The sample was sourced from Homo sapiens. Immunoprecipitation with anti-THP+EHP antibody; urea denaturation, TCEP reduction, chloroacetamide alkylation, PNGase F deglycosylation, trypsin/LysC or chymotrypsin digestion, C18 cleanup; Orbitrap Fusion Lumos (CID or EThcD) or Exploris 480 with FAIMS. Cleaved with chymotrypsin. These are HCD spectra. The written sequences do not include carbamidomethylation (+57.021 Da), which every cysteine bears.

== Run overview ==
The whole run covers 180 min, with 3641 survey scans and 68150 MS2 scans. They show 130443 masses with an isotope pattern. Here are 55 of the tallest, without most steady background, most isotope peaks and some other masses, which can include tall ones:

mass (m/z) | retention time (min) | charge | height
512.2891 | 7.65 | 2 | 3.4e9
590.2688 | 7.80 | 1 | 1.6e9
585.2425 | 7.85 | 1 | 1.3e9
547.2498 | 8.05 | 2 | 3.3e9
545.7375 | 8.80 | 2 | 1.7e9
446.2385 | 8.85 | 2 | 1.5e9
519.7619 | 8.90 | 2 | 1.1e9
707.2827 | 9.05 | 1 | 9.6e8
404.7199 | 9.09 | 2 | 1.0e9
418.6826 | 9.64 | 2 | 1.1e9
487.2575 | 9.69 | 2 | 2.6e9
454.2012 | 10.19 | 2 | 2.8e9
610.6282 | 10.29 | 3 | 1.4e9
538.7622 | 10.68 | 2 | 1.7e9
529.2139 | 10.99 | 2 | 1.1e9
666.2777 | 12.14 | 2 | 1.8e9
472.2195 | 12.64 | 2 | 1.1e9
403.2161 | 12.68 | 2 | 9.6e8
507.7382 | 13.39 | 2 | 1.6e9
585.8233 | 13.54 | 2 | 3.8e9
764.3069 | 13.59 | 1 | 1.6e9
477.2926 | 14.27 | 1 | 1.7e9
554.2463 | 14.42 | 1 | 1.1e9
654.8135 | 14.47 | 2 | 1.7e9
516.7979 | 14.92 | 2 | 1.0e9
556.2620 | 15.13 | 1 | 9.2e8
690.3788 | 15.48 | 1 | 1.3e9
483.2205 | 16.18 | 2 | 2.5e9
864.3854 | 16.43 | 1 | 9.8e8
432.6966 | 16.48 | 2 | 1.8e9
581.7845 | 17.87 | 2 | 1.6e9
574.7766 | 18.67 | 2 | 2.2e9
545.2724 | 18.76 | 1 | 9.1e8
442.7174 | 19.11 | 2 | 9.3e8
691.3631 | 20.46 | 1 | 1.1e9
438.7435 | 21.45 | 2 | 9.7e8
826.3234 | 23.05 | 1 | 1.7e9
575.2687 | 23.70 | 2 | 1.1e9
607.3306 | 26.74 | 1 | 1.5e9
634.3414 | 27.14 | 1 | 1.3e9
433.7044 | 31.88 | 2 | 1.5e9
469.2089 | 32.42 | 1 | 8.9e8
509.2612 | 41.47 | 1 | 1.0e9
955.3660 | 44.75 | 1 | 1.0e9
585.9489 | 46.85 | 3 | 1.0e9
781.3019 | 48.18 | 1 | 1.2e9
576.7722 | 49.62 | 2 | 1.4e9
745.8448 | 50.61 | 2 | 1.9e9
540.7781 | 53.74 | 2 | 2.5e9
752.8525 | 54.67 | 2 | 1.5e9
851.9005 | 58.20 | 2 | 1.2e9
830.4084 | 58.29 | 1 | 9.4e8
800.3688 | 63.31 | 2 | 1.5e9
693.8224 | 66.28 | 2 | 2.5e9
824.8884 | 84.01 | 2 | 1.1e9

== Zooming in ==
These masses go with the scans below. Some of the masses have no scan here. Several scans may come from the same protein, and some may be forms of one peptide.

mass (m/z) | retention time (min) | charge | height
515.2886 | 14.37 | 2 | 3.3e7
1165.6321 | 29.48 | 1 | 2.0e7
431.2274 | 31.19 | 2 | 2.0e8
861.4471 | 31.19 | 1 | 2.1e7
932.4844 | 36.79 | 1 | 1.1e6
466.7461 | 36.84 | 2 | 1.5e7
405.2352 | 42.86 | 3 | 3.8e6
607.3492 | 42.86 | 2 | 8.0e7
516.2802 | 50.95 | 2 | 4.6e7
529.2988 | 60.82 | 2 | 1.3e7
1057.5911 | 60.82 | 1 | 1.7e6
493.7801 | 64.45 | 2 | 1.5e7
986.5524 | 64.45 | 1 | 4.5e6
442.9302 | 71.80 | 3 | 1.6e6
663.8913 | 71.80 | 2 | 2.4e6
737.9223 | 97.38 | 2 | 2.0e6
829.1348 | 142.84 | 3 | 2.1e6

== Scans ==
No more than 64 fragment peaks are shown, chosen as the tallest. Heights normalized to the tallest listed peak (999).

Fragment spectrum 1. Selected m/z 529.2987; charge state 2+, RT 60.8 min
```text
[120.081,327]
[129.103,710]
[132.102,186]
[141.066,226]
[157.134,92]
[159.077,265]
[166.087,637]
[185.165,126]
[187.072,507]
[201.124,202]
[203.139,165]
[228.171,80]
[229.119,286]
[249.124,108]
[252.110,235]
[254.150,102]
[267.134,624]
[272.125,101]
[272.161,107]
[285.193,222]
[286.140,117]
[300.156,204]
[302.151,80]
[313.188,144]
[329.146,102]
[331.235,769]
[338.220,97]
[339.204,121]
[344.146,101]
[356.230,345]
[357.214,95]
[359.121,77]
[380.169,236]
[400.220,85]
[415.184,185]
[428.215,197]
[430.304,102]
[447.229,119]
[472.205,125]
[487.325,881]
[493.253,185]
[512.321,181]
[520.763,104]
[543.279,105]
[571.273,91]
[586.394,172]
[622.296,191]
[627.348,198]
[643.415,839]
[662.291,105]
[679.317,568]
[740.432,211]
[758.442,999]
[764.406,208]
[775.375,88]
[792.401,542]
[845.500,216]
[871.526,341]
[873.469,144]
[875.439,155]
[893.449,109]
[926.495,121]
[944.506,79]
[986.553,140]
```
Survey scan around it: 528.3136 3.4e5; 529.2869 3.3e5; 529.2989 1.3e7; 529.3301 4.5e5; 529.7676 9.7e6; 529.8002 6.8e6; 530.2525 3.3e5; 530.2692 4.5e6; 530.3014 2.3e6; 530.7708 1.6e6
Best hit: ADLDGVGVKAL
Certainty: 99%
Source protein: Pro-epidermal growth factor (EGF, P01133)
Peaks accounted for:
```text
[120.081,327] "unassigned"
[129.103,710] "unassigned"
[132.102,186] "y1+"
[141.066,226] "unassigned"
[157.134,92] "unassigned"
[159.077,265] "a2+"
[166.087,637] "unassigned"
[185.165,126] "unassigned"
[187.072,507] "b2+"
[201.124,202] "int(DL-CO)"
[203.139,165] "y2+"
[228.171,80] "int(VK)"
[229.119,286] "int(DL)"
[249.124,108] "unassigned"
[252.110,235] "unassigned"
[254.150,102] "unassigned"
[267.134,624] "unassigned"
[272.125,101] "int(DGV)"
[272.161,107] "a3+"
[285.193,222] "int(GVK)"
[286.140,117] "int(LDG)"
[300.156,204] "b3+"
[302.151,80] "unassigned"
[313.188,144] "int(GVGV)"
[329.146,102] "int(DGVG)"
[331.235,769] "y3+"
[338.220,97] "unassigned"
[339.204,121] "unassigned"
[344.146,101] "int(DLD)"
[356.230,345] "int(GVKA)"
[357.214,95] "unassigned"
[359.121,77] "unassigned"
[380.169,236] "unassigned"
[400.220,85] "unassigned"
[415.184,185] "b4+"
[428.215,197] "unassigned"
[430.304,102] "y4+"
[447.229,119] "unassigned"
[472.205,125] "b5+"
[487.325,881] "y5+"
[493.253,185] "unassigned"
[512.321,181] "unassigned"
[520.763,104] "unassigned"
[543.279,105] "a6+"
[571.273,91] "b6+"
[586.394,172] "y6+"
[622.296,191] "unassigned"
[627.348,198] "unassigned"
[643.415,839] "y7+"
[662.291,105] "unassigned"
[679.317,568] "unassigned"
[740.432,211] "y8-H2O+"
[758.442,999] "y8+"
[764.406,208] "unassigned"
[775.375,88] "unassigned"
[792.401,542] "unassigned"
[845.500,216] "unassigned"
[871.526,341] "y9+"
[873.469,144] "unassigned"
[875.439,155] "unassigned"
[893.449,109] "unassigned"
[926.495,121] "b10+"
[944.506,79] "unassigned"
[986.553,140] "y10+"
```

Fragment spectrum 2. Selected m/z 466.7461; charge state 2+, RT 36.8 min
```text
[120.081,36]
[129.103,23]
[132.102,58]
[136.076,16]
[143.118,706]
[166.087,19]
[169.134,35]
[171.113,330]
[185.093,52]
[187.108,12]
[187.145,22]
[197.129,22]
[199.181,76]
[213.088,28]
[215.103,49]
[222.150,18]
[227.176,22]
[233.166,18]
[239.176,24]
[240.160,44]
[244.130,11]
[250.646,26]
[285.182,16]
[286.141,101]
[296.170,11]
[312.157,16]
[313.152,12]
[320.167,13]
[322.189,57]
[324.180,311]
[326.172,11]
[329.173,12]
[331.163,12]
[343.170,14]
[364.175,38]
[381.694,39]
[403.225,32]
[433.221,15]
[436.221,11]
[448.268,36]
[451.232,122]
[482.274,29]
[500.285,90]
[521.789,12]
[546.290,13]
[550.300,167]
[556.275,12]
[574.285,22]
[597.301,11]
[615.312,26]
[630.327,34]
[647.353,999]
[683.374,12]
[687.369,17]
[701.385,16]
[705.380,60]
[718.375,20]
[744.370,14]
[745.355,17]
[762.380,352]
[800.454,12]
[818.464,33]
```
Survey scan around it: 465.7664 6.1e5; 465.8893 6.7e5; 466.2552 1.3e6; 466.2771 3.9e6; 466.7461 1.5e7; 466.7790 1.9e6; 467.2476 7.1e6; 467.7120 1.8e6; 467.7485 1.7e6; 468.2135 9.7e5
Best hit: AVDPVERF
Certainty: 99%
Source protein: Pro-epidermal growth factor (EGF, P01133)
Peaks accounted for:
```text
[120.081,36] "imm F"
[129.103,23] "unassigned"
[132.102,58] "unassigned"
[136.076,16] "unassigned"
[143.118,706] "a2+"
[166.087,19] "y1+"
[169.134,35] "int(PV-CO)"
[171.113,330] "b2+"
[185.093,52] "int(DP-CO)"
[187.108,12] "int(VD-CO)"
[187.145,22] "unassigned"
[197.129,22] "int(PV)"
[199.181,76] "unassigned"
[213.088,28] "int(DP)"
[215.103,49] "int(VD)"
[222.150,18] "unassigned"
[227.176,22] "unassigned"
[233.166,18] "unassigned"
[239.176,24] "unassigned"
[240.160,44] "unassigned"
[244.130,11] "unassigned"
[250.646,26] "unassigned"
[285.182,16] "unassigned"
[286.141,101] "b3+"
[296.170,11] "unassigned"
[312.157,16] "int(VDP)"
[313.152,12] "unassigned"
[320.167,13] "unassigned"
[322.189,57] "y2+"
[324.180,311] "y5++"
[326.172,11] "int(PVE)"
[329.173,12] "unassigned"
[331.163,12] "unassigned"
[343.170,14] "unassigned"
[364.175,38] "unassigned"
[381.694,39] "y6++"
[403.225,32] "unassigned"
[433.221,15] "y3-H2O+"
[436.221,11] "unassigned"
[448.268,36] "unassigned"
[451.232,122] "y3+"
[482.274,29] "int(PVER)"
[500.285,90] "unassigned"
[521.789,12] "unassigned"
[546.290,13] "unassigned"
[550.300,167] "y4+"
[556.275,12] "unassigned"
[574.285,22] "unassigned"
[597.301,11] "unassigned"
[615.312,26] "unassigned"
[630.327,34] "y5-NH3+"
[647.353,999] "y5+"
[683.374,12] "unassigned"
[687.369,17] "unassigned"
[701.385,16] "unassigned"
[705.380,60] "unassigned"
[718.375,20] "unassigned"
[744.370,14] "y6-H2O+"
[745.355,17] "y6-NH3+"
[762.380,352] "y6+"
[800.454,12] "unassigned"
[818.464,33] "unassigned"
```

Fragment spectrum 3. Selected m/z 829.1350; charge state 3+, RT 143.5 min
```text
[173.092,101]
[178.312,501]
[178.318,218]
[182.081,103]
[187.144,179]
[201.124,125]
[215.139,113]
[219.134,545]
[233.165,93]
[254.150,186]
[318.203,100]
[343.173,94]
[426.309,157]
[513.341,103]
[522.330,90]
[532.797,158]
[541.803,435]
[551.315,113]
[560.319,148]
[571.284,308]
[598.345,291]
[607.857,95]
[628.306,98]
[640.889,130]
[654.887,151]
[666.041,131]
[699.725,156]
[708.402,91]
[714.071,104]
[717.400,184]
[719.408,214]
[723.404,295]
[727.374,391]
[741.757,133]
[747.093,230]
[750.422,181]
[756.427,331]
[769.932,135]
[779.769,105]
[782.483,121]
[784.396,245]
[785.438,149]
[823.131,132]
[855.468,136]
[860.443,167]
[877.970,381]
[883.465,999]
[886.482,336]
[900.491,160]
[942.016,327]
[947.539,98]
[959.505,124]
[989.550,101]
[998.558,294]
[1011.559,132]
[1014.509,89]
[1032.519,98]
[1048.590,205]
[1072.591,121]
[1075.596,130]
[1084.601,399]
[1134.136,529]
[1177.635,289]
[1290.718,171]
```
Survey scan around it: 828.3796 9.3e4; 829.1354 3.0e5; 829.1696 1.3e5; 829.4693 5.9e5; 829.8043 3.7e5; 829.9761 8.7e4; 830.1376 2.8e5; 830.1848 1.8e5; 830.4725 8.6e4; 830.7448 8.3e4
Best hit: RADLDGVGVKALLETSEKITAVSL
Certainty: 99%
Source protein: Pro-epidermal growth factor (EGF, P01133)
Peaks accounted for:
```text
[173.092,101] "int(TA)"
[178.312,501] "unassigned"
[178.318,218] "unassigned"
[182.081,103] "unassigned"
[187.144,179] "int(IT-CO)"
[201.124,125] "y2-H2O+"
[215.139,113] "int(IT)"
[219.134,545] "y2+"
[233.165,93] "unassigned"
[254.150,186] "unassigned"
[318.203,100] "y3+"
[343.173,94] "b3+"
[426.309,157] "int(KALL)"
[513.341,103] "unassigned"
[522.330,90] "unassigned"
[532.797,158] "b11-H2O++"
[541.803,435] "b11++"
[551.315,113] "unassigned"
[560.319,148] "unassigned"
[571.284,308] "b5+"
[598.345,291] "b12++"
[607.857,95] "unassigned"
[628.306,98] "b6+"
[640.889,130] "unassigned"
[654.887,151] "b13++"
[666.041,131] "unassigned"
[699.725,156] "unassigned"
[708.402,91] "unassigned"
[714.071,104] "unassigned"
[717.400,184] "unassigned"
[719.408,214] "b14++"
[723.404,295] "unassigned"
[727.374,391] "b7+"
[741.757,133] "unassigned"
[747.093,230] "unassigned"
[750.422,181] "unassigned"
[756.427,331] "unassigned"
[769.932,135] "b15++"
[779.769,105] "unassigned"
[782.483,121] "unassigned"
[784.396,245] "b8+"
[785.438,149] "unassigned"
[823.131,132] "precursor-H2O+++"
[855.468,136] "a9+"
[860.443,167] "unassigned"
[877.970,381] "b17++"
[883.465,999] "b9+"
[886.482,336] "unassigned"
[900.491,160] "unassigned"
[942.016,327] "b18++"
[947.539,98] "y9+"
[959.505,124] "unassigned"
[989.550,101] "b19-H2O++"
[998.558,294] "b19++"
[1011.559,132] "b10+"
[1014.509,89] "unassigned"
[1032.519,98] "unassigned"
[1048.590,205] "y10+"
[1072.591,121] "unassigned"
[1075.596,130] "b21-H2O++"
[1084.601,399] "b21++"
[1134.136,529] "b22++"
[1177.635,289] "y11+"
[1290.718,171] "y12+"
```

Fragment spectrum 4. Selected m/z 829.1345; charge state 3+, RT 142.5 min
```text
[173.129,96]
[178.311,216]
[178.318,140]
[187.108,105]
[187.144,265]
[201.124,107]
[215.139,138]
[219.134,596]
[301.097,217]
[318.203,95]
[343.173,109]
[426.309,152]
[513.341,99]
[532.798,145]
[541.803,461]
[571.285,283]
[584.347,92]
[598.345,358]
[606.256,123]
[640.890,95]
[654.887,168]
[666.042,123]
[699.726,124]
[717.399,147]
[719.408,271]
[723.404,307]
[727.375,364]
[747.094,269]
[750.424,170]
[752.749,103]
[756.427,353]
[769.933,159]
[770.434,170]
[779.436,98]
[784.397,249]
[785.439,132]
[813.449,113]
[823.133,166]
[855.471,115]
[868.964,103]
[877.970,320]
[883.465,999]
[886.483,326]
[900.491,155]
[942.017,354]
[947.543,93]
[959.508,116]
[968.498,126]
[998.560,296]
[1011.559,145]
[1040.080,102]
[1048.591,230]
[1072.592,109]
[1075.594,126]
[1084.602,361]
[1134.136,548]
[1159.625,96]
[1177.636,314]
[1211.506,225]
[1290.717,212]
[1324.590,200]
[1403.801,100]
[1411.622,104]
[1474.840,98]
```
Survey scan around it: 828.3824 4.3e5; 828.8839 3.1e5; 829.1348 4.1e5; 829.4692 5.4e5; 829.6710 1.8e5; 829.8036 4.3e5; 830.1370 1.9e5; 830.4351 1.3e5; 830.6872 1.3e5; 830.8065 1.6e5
Same precursor as scan 3. Recurring here: scan 3's b21++, b22++, y2+, y3+, y9+, y10+, y11+ and y12+.
Best hit: RADLDGVGVKALLETSEKITAVSL
Certainty: 99%
Source protein: Pro-epidermal growth factor (EGF, P01133)
Peaks accounted for:
```text
[173.129,96] "unassigned"
[178.311,216] "unassigned"
[178.318,140] "unassigned"
[187.108,105] "int(VS)"
[187.144,265] "int(IT-CO)"
[201.124,107] "y2-H2O+"
[215.139,138] "int(IT)"
[219.134,596] "y2+"
[301.097,217] "unassigned"
[318.203,95] "y3+"
[343.173,109] "b3+"
[426.309,152] "int(KALL)"
[513.341,99] "unassigned"
[532.798,145] "b11-H2O++"
[541.803,461] "b11++"
[571.285,283] "b5+"
[584.347,92] "unassigned"
[598.345,358] "b12++"
[606.256,123] "unassigned"
[640.890,95] "unassigned"
[654.887,168] "b13++"
[666.042,123] "unassigned"
[699.726,124] "unassigned"
[717.399,147] "unassigned"
[719.408,271] "b14++"
[723.404,307] "unassigned"
[727.375,364] "b7+"
[747.094,269] "unassigned"
[750.424,170] "unassigned"
[752.749,103] "unassigned"
[756.427,353] "unassigned"
[769.933,159] "b15++"
[770.434,170] "b15++ iso1"
[779.436,98] "unassigned"
[784.397,249] "b8+"
[785.439,132] "unassigned"
[813.449,113] "b16++"
[823.133,166] "precursor-H2O+++"
[855.471,115] "a9+"
[868.964,103] "b17-H2O++"
[877.970,320] "b17++"
[883.465,999] "b9+"
[886.483,326] "unassigned"
[900.491,155] "unassigned"
[942.017,354] "b18++"
[947.543,93] "y9+"
[959.508,116] "unassigned"
[968.498,126] "unassigned"
[998.560,296] "b19++"
[1011.559,145] "b10+"
[1040.080,102] "b20-H2O++"
[1048.591,230] "y10+"
[1072.592,109] "unassigned"
[1075.594,126] "b21-H2O++"
[1084.602,361] "b21++"
[1134.136,548] "b22++"
[1159.625,96] "y11-H2O+"
[1177.636,314] "y11+"
[1211.506,225] "unassigned"
[1290.717,212] "y12+"
[1324.590,200] "unassigned"
[1403.801,100] "y13+"
[1411.622,104] "unassigned"
[1474.840,98] "y14+"
```

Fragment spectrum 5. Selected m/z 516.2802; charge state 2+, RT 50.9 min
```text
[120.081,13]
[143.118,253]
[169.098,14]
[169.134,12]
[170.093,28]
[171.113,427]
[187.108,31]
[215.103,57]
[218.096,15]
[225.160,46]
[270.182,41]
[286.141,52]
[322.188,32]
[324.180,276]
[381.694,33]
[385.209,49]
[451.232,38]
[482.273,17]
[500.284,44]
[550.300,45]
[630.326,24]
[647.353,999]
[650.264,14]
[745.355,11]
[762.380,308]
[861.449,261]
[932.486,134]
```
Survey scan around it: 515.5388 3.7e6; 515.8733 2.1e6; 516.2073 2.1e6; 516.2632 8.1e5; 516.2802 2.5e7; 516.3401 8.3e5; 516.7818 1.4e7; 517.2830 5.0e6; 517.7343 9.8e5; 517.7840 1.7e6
Relative to scan 2, the neutral mass is about 99.07 Da heavier. Recurring here: that scan's y2+, y3+, y4+, y5+, y5++, y6+ and y6++. Shifted by that mass: that scan's b2+ to 270.182 (b3+ here), b3+ to 385.209 (b4+ here).
Best hit: VAVDPVERF
Certainty: 99%
Source protein: Pro-epidermal growth factor (EGF, P01133)
Peaks accounted for:
```text
[120.081,13] "imm F"
[143.118,253] "a2+"
[169.098,14] "unassigned"
[169.134,12] "unassigned"
[170.093,28] "unassigned"
[171.113,427] "b2+"
[187.108,31] "int(VD-CO)"
[215.103,57] "int(VD)"
[218.096,15] "unassigned"
[225.160,46] "unassigned"
[270.182,41] "b3+"
[286.141,52] "int(AVD)"
[322.188,32] "y2+"
[324.180,276] "y5++"
[381.694,33] "y6++"
[385.209,49] "b4+"
[451.232,38] "y3+"
[482.273,17] "int(PVER)"
[500.284,44] "unassigned"
[550.300,45] "y4+"
[630.326,24] "y5-NH3+"
[647.353,999] "y5+"
[650.264,14] "unassigned"
[745.355,11] "y6-NH3+"
[762.380,308] "y6+"
[861.449,261] "y7+"
[932.486,134] "y8+"
```

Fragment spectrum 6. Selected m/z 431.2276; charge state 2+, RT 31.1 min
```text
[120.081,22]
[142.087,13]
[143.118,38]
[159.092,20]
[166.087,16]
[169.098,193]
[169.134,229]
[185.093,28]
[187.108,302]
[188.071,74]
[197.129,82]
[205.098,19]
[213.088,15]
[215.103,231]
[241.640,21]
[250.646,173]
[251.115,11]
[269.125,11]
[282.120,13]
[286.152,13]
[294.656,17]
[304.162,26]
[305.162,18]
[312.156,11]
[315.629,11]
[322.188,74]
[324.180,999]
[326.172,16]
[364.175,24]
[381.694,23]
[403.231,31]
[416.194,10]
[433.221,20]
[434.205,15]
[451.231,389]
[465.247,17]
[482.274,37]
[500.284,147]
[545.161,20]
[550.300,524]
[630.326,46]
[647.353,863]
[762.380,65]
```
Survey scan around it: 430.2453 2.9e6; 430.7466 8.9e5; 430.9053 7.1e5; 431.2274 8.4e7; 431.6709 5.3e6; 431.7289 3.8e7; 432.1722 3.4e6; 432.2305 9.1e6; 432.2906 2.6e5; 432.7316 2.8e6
Against scan 2, the neutral mass is about 71.04 Da lighter. Recurring here: that scan's y1+, y2+, y3+, y4+, y5+, y5++, y6+ and y6++. Moved by the same mass: scan 2's b3+ to 215.103 (b2+ here).
Best hit: VDPVERF
Certainty: 99%
Source protein: Pro-epidermal growth factor (EGF, P01133)
Peaks accounted for:
```text
[120.081,22] "imm F"
[142.087,13] "unassigned"
[143.118,38] "unassigned"
[159.092,20] "unassigned"
[166.087,16] "y1+"
[169.098,193] "unassigned"
[169.134,229] "int(PV-CO)"
[185.093,28] "int(DP-CO)"
[187.108,302] "a2+"
[188.071,74] "unassigned"
[197.129,82] "int(PV)"
[205.098,19] "unassigned"
[213.088,15] "int(DP)"
[215.103,231] "b2+"
[241.640,21] "unassigned"
[250.646,173] "unassigned"
[251.115,11] "unassigned"
[269.125,11] "unassigned"
[282.120,13] "unassigned"
[286.152,13] "int(ER)"
[294.656,17] "unassigned"
[304.162,26] "unassigned"
[305.162,18] "y2-NH3+"
[312.156,11] "b3+"
[315.629,11] "unassigned"
[322.188,74] "y2+"
[324.180,999] "y5++"
[326.172,16] "int(PVE)"
[364.175,24] "unassigned"
[381.694,23] "y6++"
[403.231,31] "unassigned"
[416.194,10] "unassigned"
[433.221,20] "y3-H2O+"
[434.205,15] "y3-NH3+"
[451.231,389] "y3+"
[465.247,17] "unassigned"
[482.274,37] "int(PVER)"
[500.284,147] "unassigned"
[545.161,20] "unassigned"
[550.300,524] "y4+"
[630.326,46] "y5-NH3+"
[647.353,863] "y5+"
[762.380,65] "y6+"
```

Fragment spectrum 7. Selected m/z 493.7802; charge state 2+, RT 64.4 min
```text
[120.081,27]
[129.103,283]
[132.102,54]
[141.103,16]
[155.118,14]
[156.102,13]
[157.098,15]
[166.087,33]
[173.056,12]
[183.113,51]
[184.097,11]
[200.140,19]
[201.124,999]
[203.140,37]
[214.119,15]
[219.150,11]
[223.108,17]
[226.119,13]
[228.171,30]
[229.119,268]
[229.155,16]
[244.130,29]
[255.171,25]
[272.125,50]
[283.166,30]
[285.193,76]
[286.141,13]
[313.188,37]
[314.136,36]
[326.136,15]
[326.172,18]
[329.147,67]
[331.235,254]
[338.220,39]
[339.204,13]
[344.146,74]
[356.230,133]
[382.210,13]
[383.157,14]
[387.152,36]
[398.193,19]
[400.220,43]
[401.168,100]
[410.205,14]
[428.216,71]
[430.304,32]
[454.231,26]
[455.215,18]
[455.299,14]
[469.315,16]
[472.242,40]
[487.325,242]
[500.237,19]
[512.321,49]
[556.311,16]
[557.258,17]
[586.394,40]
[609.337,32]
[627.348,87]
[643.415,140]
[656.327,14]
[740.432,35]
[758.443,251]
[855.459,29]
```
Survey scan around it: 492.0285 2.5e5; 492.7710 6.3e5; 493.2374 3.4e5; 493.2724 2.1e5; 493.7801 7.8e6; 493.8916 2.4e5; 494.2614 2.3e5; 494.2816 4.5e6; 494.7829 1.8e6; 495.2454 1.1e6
Relative to scan 1, the neutral mass is about 71.04 Da lighter. Recurring here: scan 1's y1+, y2+, y3+, y4+, y5+, y6+, y7+ and y8+. Shifted by that mass: scan 1's b3+ to 229.119 (b2+ here), b4+ to 344.146 (b3+ here), b5+ to 401.168 (b4+ here), b6+ to 500.237 (b5+ here), b10+ to 855.459 (b9+ here).
Best hit: DLDGVGVKAL
Certainty: 99%
Source protein: Pro-epidermal growth factor (EGF, P01133)
Peaks accounted for:
```text
[120.081,27] "unassigned"
[129.103,283] "int(GV-CO)"
[132.102,54] "y1+"
[141.103,16] "unassigned"
[155.118,14] "unassigned"
[156.102,13] "unassigned"
[157.098,15] "int(GV)"
[166.087,33] "unassigned"
[173.056,12] "int(DG)"
[183.113,51] "unassigned"
[184.097,11] "unassigned"
[200.140,19] "int(KA)"
[201.124,999] "a2+"
[203.140,37] "y2+"
[214.119,15] "int(GVG)"
[219.150,11] "unassigned"
[223.108,17] "unassigned"
[226.119,13] "unassigned"
[228.171,30] "int(VK)"
[229.119,268] "b2+"
[229.155,16] "unassigned"
[244.130,29] "unassigned"
[255.171,25] "unassigned"
[272.125,50] "int(DGV)"
[283.166,30] "unassigned"
[285.193,76] "int(GVK)"
[286.141,13] "int(LDG)"
[313.188,37] "int(GVGV)"
[314.136,36] "unassigned"
[326.136,15] "b3-H2O+"
[326.172,18] "unassigned"
[329.147,67] "int(DGVG)"
[331.235,254] "y3+"
[338.220,39] "unassigned"
[339.204,13] "unassigned"
[344.146,74] "b3+"
[356.230,133] "int(GVKA)"
[382.210,13] "unassigned"
[383.157,14] "b4-H2O+"
[387.152,36] "unassigned"
[398.193,19] "unassigned"
[400.220,43] "unassigned"
[401.168,100] "b4+"
[410.205,14] "unassigned"
[428.216,71] "unassigned"
[430.304,32] "y4+"
[454.231,26] "unassigned"
[455.215,18] "unassigned"
[455.299,14] "unassigned"
[469.315,16] "unassigned"
[472.242,40] "a5+"
[487.325,242] "y5+"
[500.237,19] "b5+"
[512.321,49] "unassigned"
[556.311,16] "unassigned"
[557.258,17] "b6+"
[586.394,40] "y6+"
[609.337,32] "unassigned"
[627.348,87] "unassigned"
[643.415,140] "y7+"
[656.327,14] "b7+"
[740.432,35] "y8-H2O+"
[758.443,251] "y8+"
[855.459,29] "b9+"
```

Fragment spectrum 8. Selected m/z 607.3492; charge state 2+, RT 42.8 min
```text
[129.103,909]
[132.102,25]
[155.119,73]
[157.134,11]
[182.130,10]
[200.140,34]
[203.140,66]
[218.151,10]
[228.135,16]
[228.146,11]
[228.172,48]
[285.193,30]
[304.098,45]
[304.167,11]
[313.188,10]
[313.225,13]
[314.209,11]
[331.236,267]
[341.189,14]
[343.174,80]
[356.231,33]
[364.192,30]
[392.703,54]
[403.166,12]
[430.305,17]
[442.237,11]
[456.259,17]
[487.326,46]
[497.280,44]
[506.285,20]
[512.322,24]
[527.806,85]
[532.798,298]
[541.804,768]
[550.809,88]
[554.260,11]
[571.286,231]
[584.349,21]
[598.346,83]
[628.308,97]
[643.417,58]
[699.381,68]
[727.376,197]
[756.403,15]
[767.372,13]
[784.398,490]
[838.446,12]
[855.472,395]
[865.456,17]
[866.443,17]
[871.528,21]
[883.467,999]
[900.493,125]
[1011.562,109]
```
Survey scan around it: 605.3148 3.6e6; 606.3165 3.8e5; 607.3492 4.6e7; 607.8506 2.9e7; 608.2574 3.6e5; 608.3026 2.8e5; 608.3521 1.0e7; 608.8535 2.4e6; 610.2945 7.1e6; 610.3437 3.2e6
Against scan 1, this peptide measures about 156.10 Da heavier. The peaks in common include that scan's y1+, y2+, y3+, y4+, y5+, y7+ and y9+. Moved by the same mass: scan 1's b2+ to 343.174 (b3+ here), b3+ to 456.259 (b4+ here), b4+ to 571.286 (b5+ here), b5+ to 628.308 (b6+ here), b6+ to 727.376 (b7+ here).
Best hit: RADLDGVGVKAL
Certainty: 99%
Source protein: Pro-epidermal growth factor (EGF, P01133)
Peaks accounted for:
```text
[129.103,909] "unassigned"
[132.102,25] "y1+"
[155.119,73] "unassigned"
[157.134,11] "unassigned"
[182.130,10] "unassigned"
[200.140,34] "int(KA)"
[203.140,66] "y2+"
[218.151,10] "unassigned"
[228.135,16] "unassigned"
[228.146,11] "b2+"
[228.172,48] "int(VK)"
[285.193,30] "int(GVK)"
[304.098,45] "unassigned"
[304.167,11] "unassigned"
[313.188,10] "int(GVGV)"
[313.225,13] "y3-H2O+"
[314.209,11] "y3-NH3+"
[331.236,267] "y3+"
[341.189,14] "unassigned"
[343.174,80] "b3+"
[356.231,33] "int(GVKA)"
[364.192,30] "b7++"
[392.703,54] "b8++"
[403.166,12] "unassigned"
[430.305,17] "y4+"
[442.237,11] "b9++"
[456.259,17] "b4+"
[487.326,46] "y5+"
[497.280,44] "b10-H2O++"
[506.285,20] "b10++"
[512.322,24] "unassigned"
[527.806,85] "unassigned"
[532.798,298] "b11-H2O++"
[541.804,768] "b11++"
[550.809,88] "unassigned"
[554.260,11] "b5-NH3+"
[571.286,231] "b5+"
[584.349,21] "unassigned"
[598.346,83] "precursor-H2O++"
[628.308,97] "b6+"
[643.417,58] "y7+"
[699.381,68] "a7+"
[727.376,197] "b7+"
[756.403,15] "a8+"
[767.372,13] "b8-NH3+"
[784.398,490] "b8+"
[838.446,12] "unassigned"
[855.472,395] "a9+"
[865.456,17] "b9-H2O+"
[866.443,17] "b9-NH3+"
[871.528,21] "y9+"
[883.467,999] "b9+"
[900.493,125] "unassigned"
[1011.562,109] "b10+"
```

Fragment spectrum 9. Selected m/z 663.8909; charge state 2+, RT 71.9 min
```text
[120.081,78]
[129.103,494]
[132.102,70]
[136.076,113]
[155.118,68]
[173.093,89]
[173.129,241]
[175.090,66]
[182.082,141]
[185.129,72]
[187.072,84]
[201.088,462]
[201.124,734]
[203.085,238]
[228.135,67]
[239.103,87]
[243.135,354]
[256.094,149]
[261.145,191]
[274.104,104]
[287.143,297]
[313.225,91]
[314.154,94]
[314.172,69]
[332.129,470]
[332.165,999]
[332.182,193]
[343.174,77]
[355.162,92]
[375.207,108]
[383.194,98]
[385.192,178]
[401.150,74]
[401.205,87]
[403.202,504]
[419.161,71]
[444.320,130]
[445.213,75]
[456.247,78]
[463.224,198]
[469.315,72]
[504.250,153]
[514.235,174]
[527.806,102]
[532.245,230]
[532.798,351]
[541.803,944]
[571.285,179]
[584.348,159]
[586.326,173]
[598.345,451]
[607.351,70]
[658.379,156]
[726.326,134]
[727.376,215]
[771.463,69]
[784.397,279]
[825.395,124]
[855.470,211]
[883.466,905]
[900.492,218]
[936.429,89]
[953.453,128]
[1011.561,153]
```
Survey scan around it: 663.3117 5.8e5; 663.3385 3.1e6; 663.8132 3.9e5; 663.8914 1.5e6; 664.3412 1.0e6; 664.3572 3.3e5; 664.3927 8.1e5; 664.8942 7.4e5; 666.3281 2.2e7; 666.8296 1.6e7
Compared with scan 8, the neutral mass is about 113.08 Da heavier. Recurring here: scan 8's b3+, b5+, b7+, b8+, b9+, b10+, b11++ and y1+. Moved by the same mass: that scan's y3+ to 444.320 (y4+ here).
Best hit: RADLDGVGVKALL
Certainty: 99%
Source protein: Pro-epidermal growth factor (EGF, P01133)
Peaks accounted for:
```text
[120.081,78] "unassigned"
[129.103,494] "unassigned"
[132.102,70] "y1+"
[136.076,113] "unassigned"
[155.118,68] "unassigned"
[173.093,89] "unassigned"
[173.129,241] "unassigned"
[175.090,66] "unassigned"
[182.082,141] "unassigned"
[185.129,72] "unassigned"
[187.072,84] "unassigned"
[201.088,462] "unassigned"
[201.124,734] "unassigned"
[203.085,238] "unassigned"
[228.135,67] "unassigned"
[239.103,87] "unassigned"
[243.135,354] "unassigned"
[256.094,149] "unassigned"
[261.145,191] "unassigned"
[274.104,104] "unassigned"
[287.143,297] "unassigned"
[313.225,91] "int(KAL)"
[314.154,94] "unassigned"
[314.172,69] "unassigned"
[332.129,470] "unassigned"
[332.165,999] "unassigned"
[332.182,193] "unassigned"
[343.174,77] "b3+"
[355.162,92] "unassigned"
[375.207,108] "unassigned"
[383.194,98] "unassigned"
[385.192,178] "unassigned"
[401.150,74] "unassigned"
[401.205,87] "unassigned"
[403.202,504] "unassigned"
[419.161,71] "unassigned"
[444.320,130] "y4+"
[445.213,75] "unassigned"
[456.247,78] "unassigned"
[463.224,198] "unassigned"
[469.315,72] "unassigned"
[504.250,153] "unassigned"
[514.235,174] "unassigned"
[527.806,102] "unassigned"
[532.245,230] "unassigned"
[532.798,351] "b11-H2O++"
[541.803,944] "b11++"
[571.285,179] "b5+"
[584.348,159] "unassigned"
[586.326,173] "unassigned"
[598.345,451] "b12++"
[607.351,70] "unassigned"
[658.379,156] "unassigned"
[726.326,134] "unassigned"
[727.376,215] "b7+"
[771.463,69] "unassigned"
[784.397,279] "b8+"
[825.395,124] "unassigned"
[855.470,211] "a9+"
[883.466,905] "b9+"
[900.492,218] "unassigned"
[936.429,89] "unassigned"
[953.453,128] "unassigned"
[1011.561,153] "b10+"
```

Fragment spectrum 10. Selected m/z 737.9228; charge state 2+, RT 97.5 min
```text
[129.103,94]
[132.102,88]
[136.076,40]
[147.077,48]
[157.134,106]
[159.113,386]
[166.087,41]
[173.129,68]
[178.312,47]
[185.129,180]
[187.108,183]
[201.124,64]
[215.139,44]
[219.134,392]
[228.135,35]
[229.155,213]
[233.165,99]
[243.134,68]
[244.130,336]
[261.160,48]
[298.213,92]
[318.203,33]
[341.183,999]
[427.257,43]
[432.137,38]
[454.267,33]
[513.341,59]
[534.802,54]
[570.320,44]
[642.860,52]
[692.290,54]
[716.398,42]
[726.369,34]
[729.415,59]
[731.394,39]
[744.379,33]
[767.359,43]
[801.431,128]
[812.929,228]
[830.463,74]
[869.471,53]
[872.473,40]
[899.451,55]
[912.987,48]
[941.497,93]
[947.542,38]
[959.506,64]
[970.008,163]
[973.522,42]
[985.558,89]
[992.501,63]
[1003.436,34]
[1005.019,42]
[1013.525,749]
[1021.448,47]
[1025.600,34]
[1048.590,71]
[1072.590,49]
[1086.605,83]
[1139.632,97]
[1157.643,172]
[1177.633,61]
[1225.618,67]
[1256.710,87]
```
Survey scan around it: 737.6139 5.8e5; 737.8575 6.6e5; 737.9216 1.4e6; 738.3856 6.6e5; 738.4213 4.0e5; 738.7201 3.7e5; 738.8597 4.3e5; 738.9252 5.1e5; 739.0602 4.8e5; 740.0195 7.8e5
Compared with scan 4, this peptide measures about 1010.55 Da lighter. Shared peaks include that scan's y2+, y3+, y9+, y10+ and y11+.
Best hit: ALLETSEKITAVSL
Certainty: 99%
Source protein: Pro-epidermal growth factor (EGF, P01133)
Peaks accounted for:
```text
[129.103,94] "unassigned"
[132.102,88] "y1+"
[136.076,40] "unassigned"
[147.077,48] "unassigned"
[157.134,106] "a2+"
[159.113,386] "unassigned"
[166.087,41] "unassigned"
[173.129,68] "unassigned"
[178.312,47] "unassigned"
[185.129,180] "b2+"
[187.108,183] "unassigned"
[201.124,64] "y2-H2O+"
[215.139,44] "unassigned"
[219.134,392] "y2+"
[228.135,35] "unassigned"
[229.155,213] "unassigned"
[233.165,99] "unassigned"
[243.134,68] "unassigned"
[244.130,336] "unassigned"
[261.160,48] "unassigned"
[298.213,92] "b3+"
[318.203,33] "y3+"
[341.183,999] "unassigned"
[427.257,43] "b4+"
[432.137,38] "unassigned"
[454.267,33] "unassigned"
[513.341,59] "unassigned"
[534.802,54] "b10-H2O++"
[570.320,44] "b11-H2O++"
[642.860,52] "unassigned"
[692.290,54] "unassigned"
[716.398,42] "unassigned"
[726.369,34] "b7-H2O+"
[729.415,59] "precursor-NH3++"
[731.394,39] "unassigned"
[744.379,33] "b7+"
[767.359,43] "unassigned"
[801.431,128] "unassigned"
[812.929,228] "unassigned"
[830.463,74] "unassigned"
[869.471,53] "unassigned"
[872.473,40] "b8+"
[899.451,55] "unassigned"
[912.987,48] "unassigned"
[941.497,93] "unassigned"
[947.542,38] "y9+"
[959.506,64] "unassigned"
[970.008,163] "unassigned"
[973.522,42] "unassigned"
[985.558,89] "b9+"
[992.501,63] "unassigned"
[1003.436,34] "unassigned"
[1005.019,42] "unassigned"
[1013.525,749] "unassigned"
[1021.448,47] "unassigned"
[1025.600,34] "unassigned"
[1048.590,71] "y10+"
[1072.590,49] "unassigned"
[1086.605,83] "b10+"
[1139.632,97] "b11-H2O+"
[1157.643,172] "b11+"
[1177.633,61] "y11+"
[1225.618,67] "unassigned"
[1256.710,87] "b12+"
```

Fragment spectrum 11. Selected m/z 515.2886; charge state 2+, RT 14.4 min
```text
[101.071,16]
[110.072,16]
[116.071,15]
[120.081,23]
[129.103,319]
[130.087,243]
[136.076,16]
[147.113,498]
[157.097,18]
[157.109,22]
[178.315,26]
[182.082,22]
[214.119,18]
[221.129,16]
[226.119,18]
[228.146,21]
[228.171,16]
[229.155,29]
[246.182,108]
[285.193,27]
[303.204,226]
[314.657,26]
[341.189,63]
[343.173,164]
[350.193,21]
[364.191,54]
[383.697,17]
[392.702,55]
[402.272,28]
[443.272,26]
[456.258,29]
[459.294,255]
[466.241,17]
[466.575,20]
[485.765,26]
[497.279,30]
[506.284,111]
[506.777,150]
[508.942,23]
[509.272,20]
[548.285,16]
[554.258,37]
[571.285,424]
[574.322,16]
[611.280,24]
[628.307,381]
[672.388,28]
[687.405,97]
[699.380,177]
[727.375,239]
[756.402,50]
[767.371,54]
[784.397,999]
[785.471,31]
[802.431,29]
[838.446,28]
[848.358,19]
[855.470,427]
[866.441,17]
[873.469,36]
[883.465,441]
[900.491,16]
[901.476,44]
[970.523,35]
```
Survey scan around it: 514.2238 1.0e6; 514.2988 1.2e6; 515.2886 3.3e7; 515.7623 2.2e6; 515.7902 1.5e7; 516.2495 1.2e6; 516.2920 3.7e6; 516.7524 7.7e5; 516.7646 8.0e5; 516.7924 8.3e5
Compared with scan 8, this peptide measures about 184.12 Da lighter. Shared peaks include that scan's b4+, b5+, b6+, b7+, b7++, b8+, b8++ and b9+. Moved by the same mass: that scan's y3+ to 147.113 (y1+ here), y4+ to 246.182 (y2+ here), y5+ to 303.204 (y3+ here), y7+ to 459.294 (y5+ here), y9+ to 687.405 (y7+ here).
Best hit: RADLDGVGVK
Certainty: 99%
Source protein: Pro-epidermal growth factor (EGF, P01133)
Peaks accounted for:
```text
[101.071,16] "unassigned"
[110.072,16] "unassigned"
[116.071,15] "unassigned"
[120.081,23] "unassigned"
[129.103,319] "y1-H2O+"
[130.087,243] "y1-NH3+"
[136.076,16] "unassigned"
[147.113,498] "y1+"
[157.097,18] "int(GV)"
[157.109,22] "unassigned"
[178.315,26] "unassigned"
[182.082,22] "unassigned"
[214.119,18] "int(GVG)"
[221.129,16] "unassigned"
[226.119,18] "unassigned"
[228.146,21] "b2+"
[228.171,16] "y2-H2O+"
[229.155,29] "y2-NH3+"
[246.182,108] "y2+"
[285.193,27] "y3-H2O+"
[303.204,226] "y3+"
[314.657,26] "b6++"
[341.189,63] "unassigned"
[343.173,164] "b3+"
[350.193,21] "unassigned"
[364.191,54] "b7++"
[383.697,17] "b8-H2O++"
[392.702,55] "b8++"
[402.272,28] "y4+"
[443.272,26] "unassigned"
[456.258,29] "b4+"
[459.294,255] "y5+"
[466.241,17] "unassigned"
[466.575,20] "unassigned"
[485.765,26] "unassigned"
[497.279,30] "unassigned"
[506.284,111] "precursor-H2O++"
[506.777,150] "precursor-NH3++"
[508.942,23] "unassigned"
[509.272,20] "unassigned"
[548.285,16] "unassigned"
[554.258,37] "b5-NH3+"
[571.285,424] "b5+"
[574.322,16] "y6+"
[611.280,24] "b6-NH3+"
[628.307,381] "b6+"
[672.388,28] "unassigned"
[687.405,97] "y7+"
[699.380,177] "a7+"
[727.375,239] "b7+"
[756.402,50] "a8+"
[767.371,54] "b8-NH3+"
[784.397,999] "b8+"
[785.471,31] "unassigned"
[802.431,29] "y8+"
[838.446,28] "unassigned"
[848.358,19] "unassigned"
[855.470,427] "a9+"
[866.441,17] "b9-NH3+"
[873.469,36] "y9+"
[883.465,441] "b9+"
[900.491,16] "unassigned"
[901.476,44] "unassigned"
[970.523,35] "unassigned"
```

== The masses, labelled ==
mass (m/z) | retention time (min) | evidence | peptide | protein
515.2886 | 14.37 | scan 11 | RADLDGVGVK | EGF
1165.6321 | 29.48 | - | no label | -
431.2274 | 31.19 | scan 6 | VDPVERF | EGF
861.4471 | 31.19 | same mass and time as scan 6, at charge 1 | VDPVERF | EGF
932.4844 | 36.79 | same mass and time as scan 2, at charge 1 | AVDPVERF | EGF
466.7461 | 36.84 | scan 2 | AVDPVERF | EGF
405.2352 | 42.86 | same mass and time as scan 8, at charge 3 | RADLDGVGVKAL | EGF
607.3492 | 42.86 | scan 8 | RADLDGVGVKAL | EGF
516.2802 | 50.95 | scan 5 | VAVDPVERF | EGF
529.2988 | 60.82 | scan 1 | ADLDGVGVKAL | EGF
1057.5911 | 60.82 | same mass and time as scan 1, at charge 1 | ADLDGVGVKAL | EGF
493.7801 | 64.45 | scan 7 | DLDGVGVKAL | EGF
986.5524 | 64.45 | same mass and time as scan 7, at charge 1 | DLDGVGVKAL | EGF
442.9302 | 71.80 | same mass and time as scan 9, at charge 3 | RADLDGVGVKALL | EGF
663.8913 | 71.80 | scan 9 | RADLDGVGVKALL | EGF
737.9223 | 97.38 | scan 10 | ALLETSEKITAVSL | EGF
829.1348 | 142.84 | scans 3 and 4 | RADLDGVGVKALLETSEKITAVSL | EGF

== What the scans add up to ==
- Scans 1, 2, 3, 4, 5, 6, 7, 8, 9, 10 and 11: 10 peptides of Pro-epidermal growth factor (EGF, P01133). These scans cover residues 163-171 and 184-207 of its 1207 residues.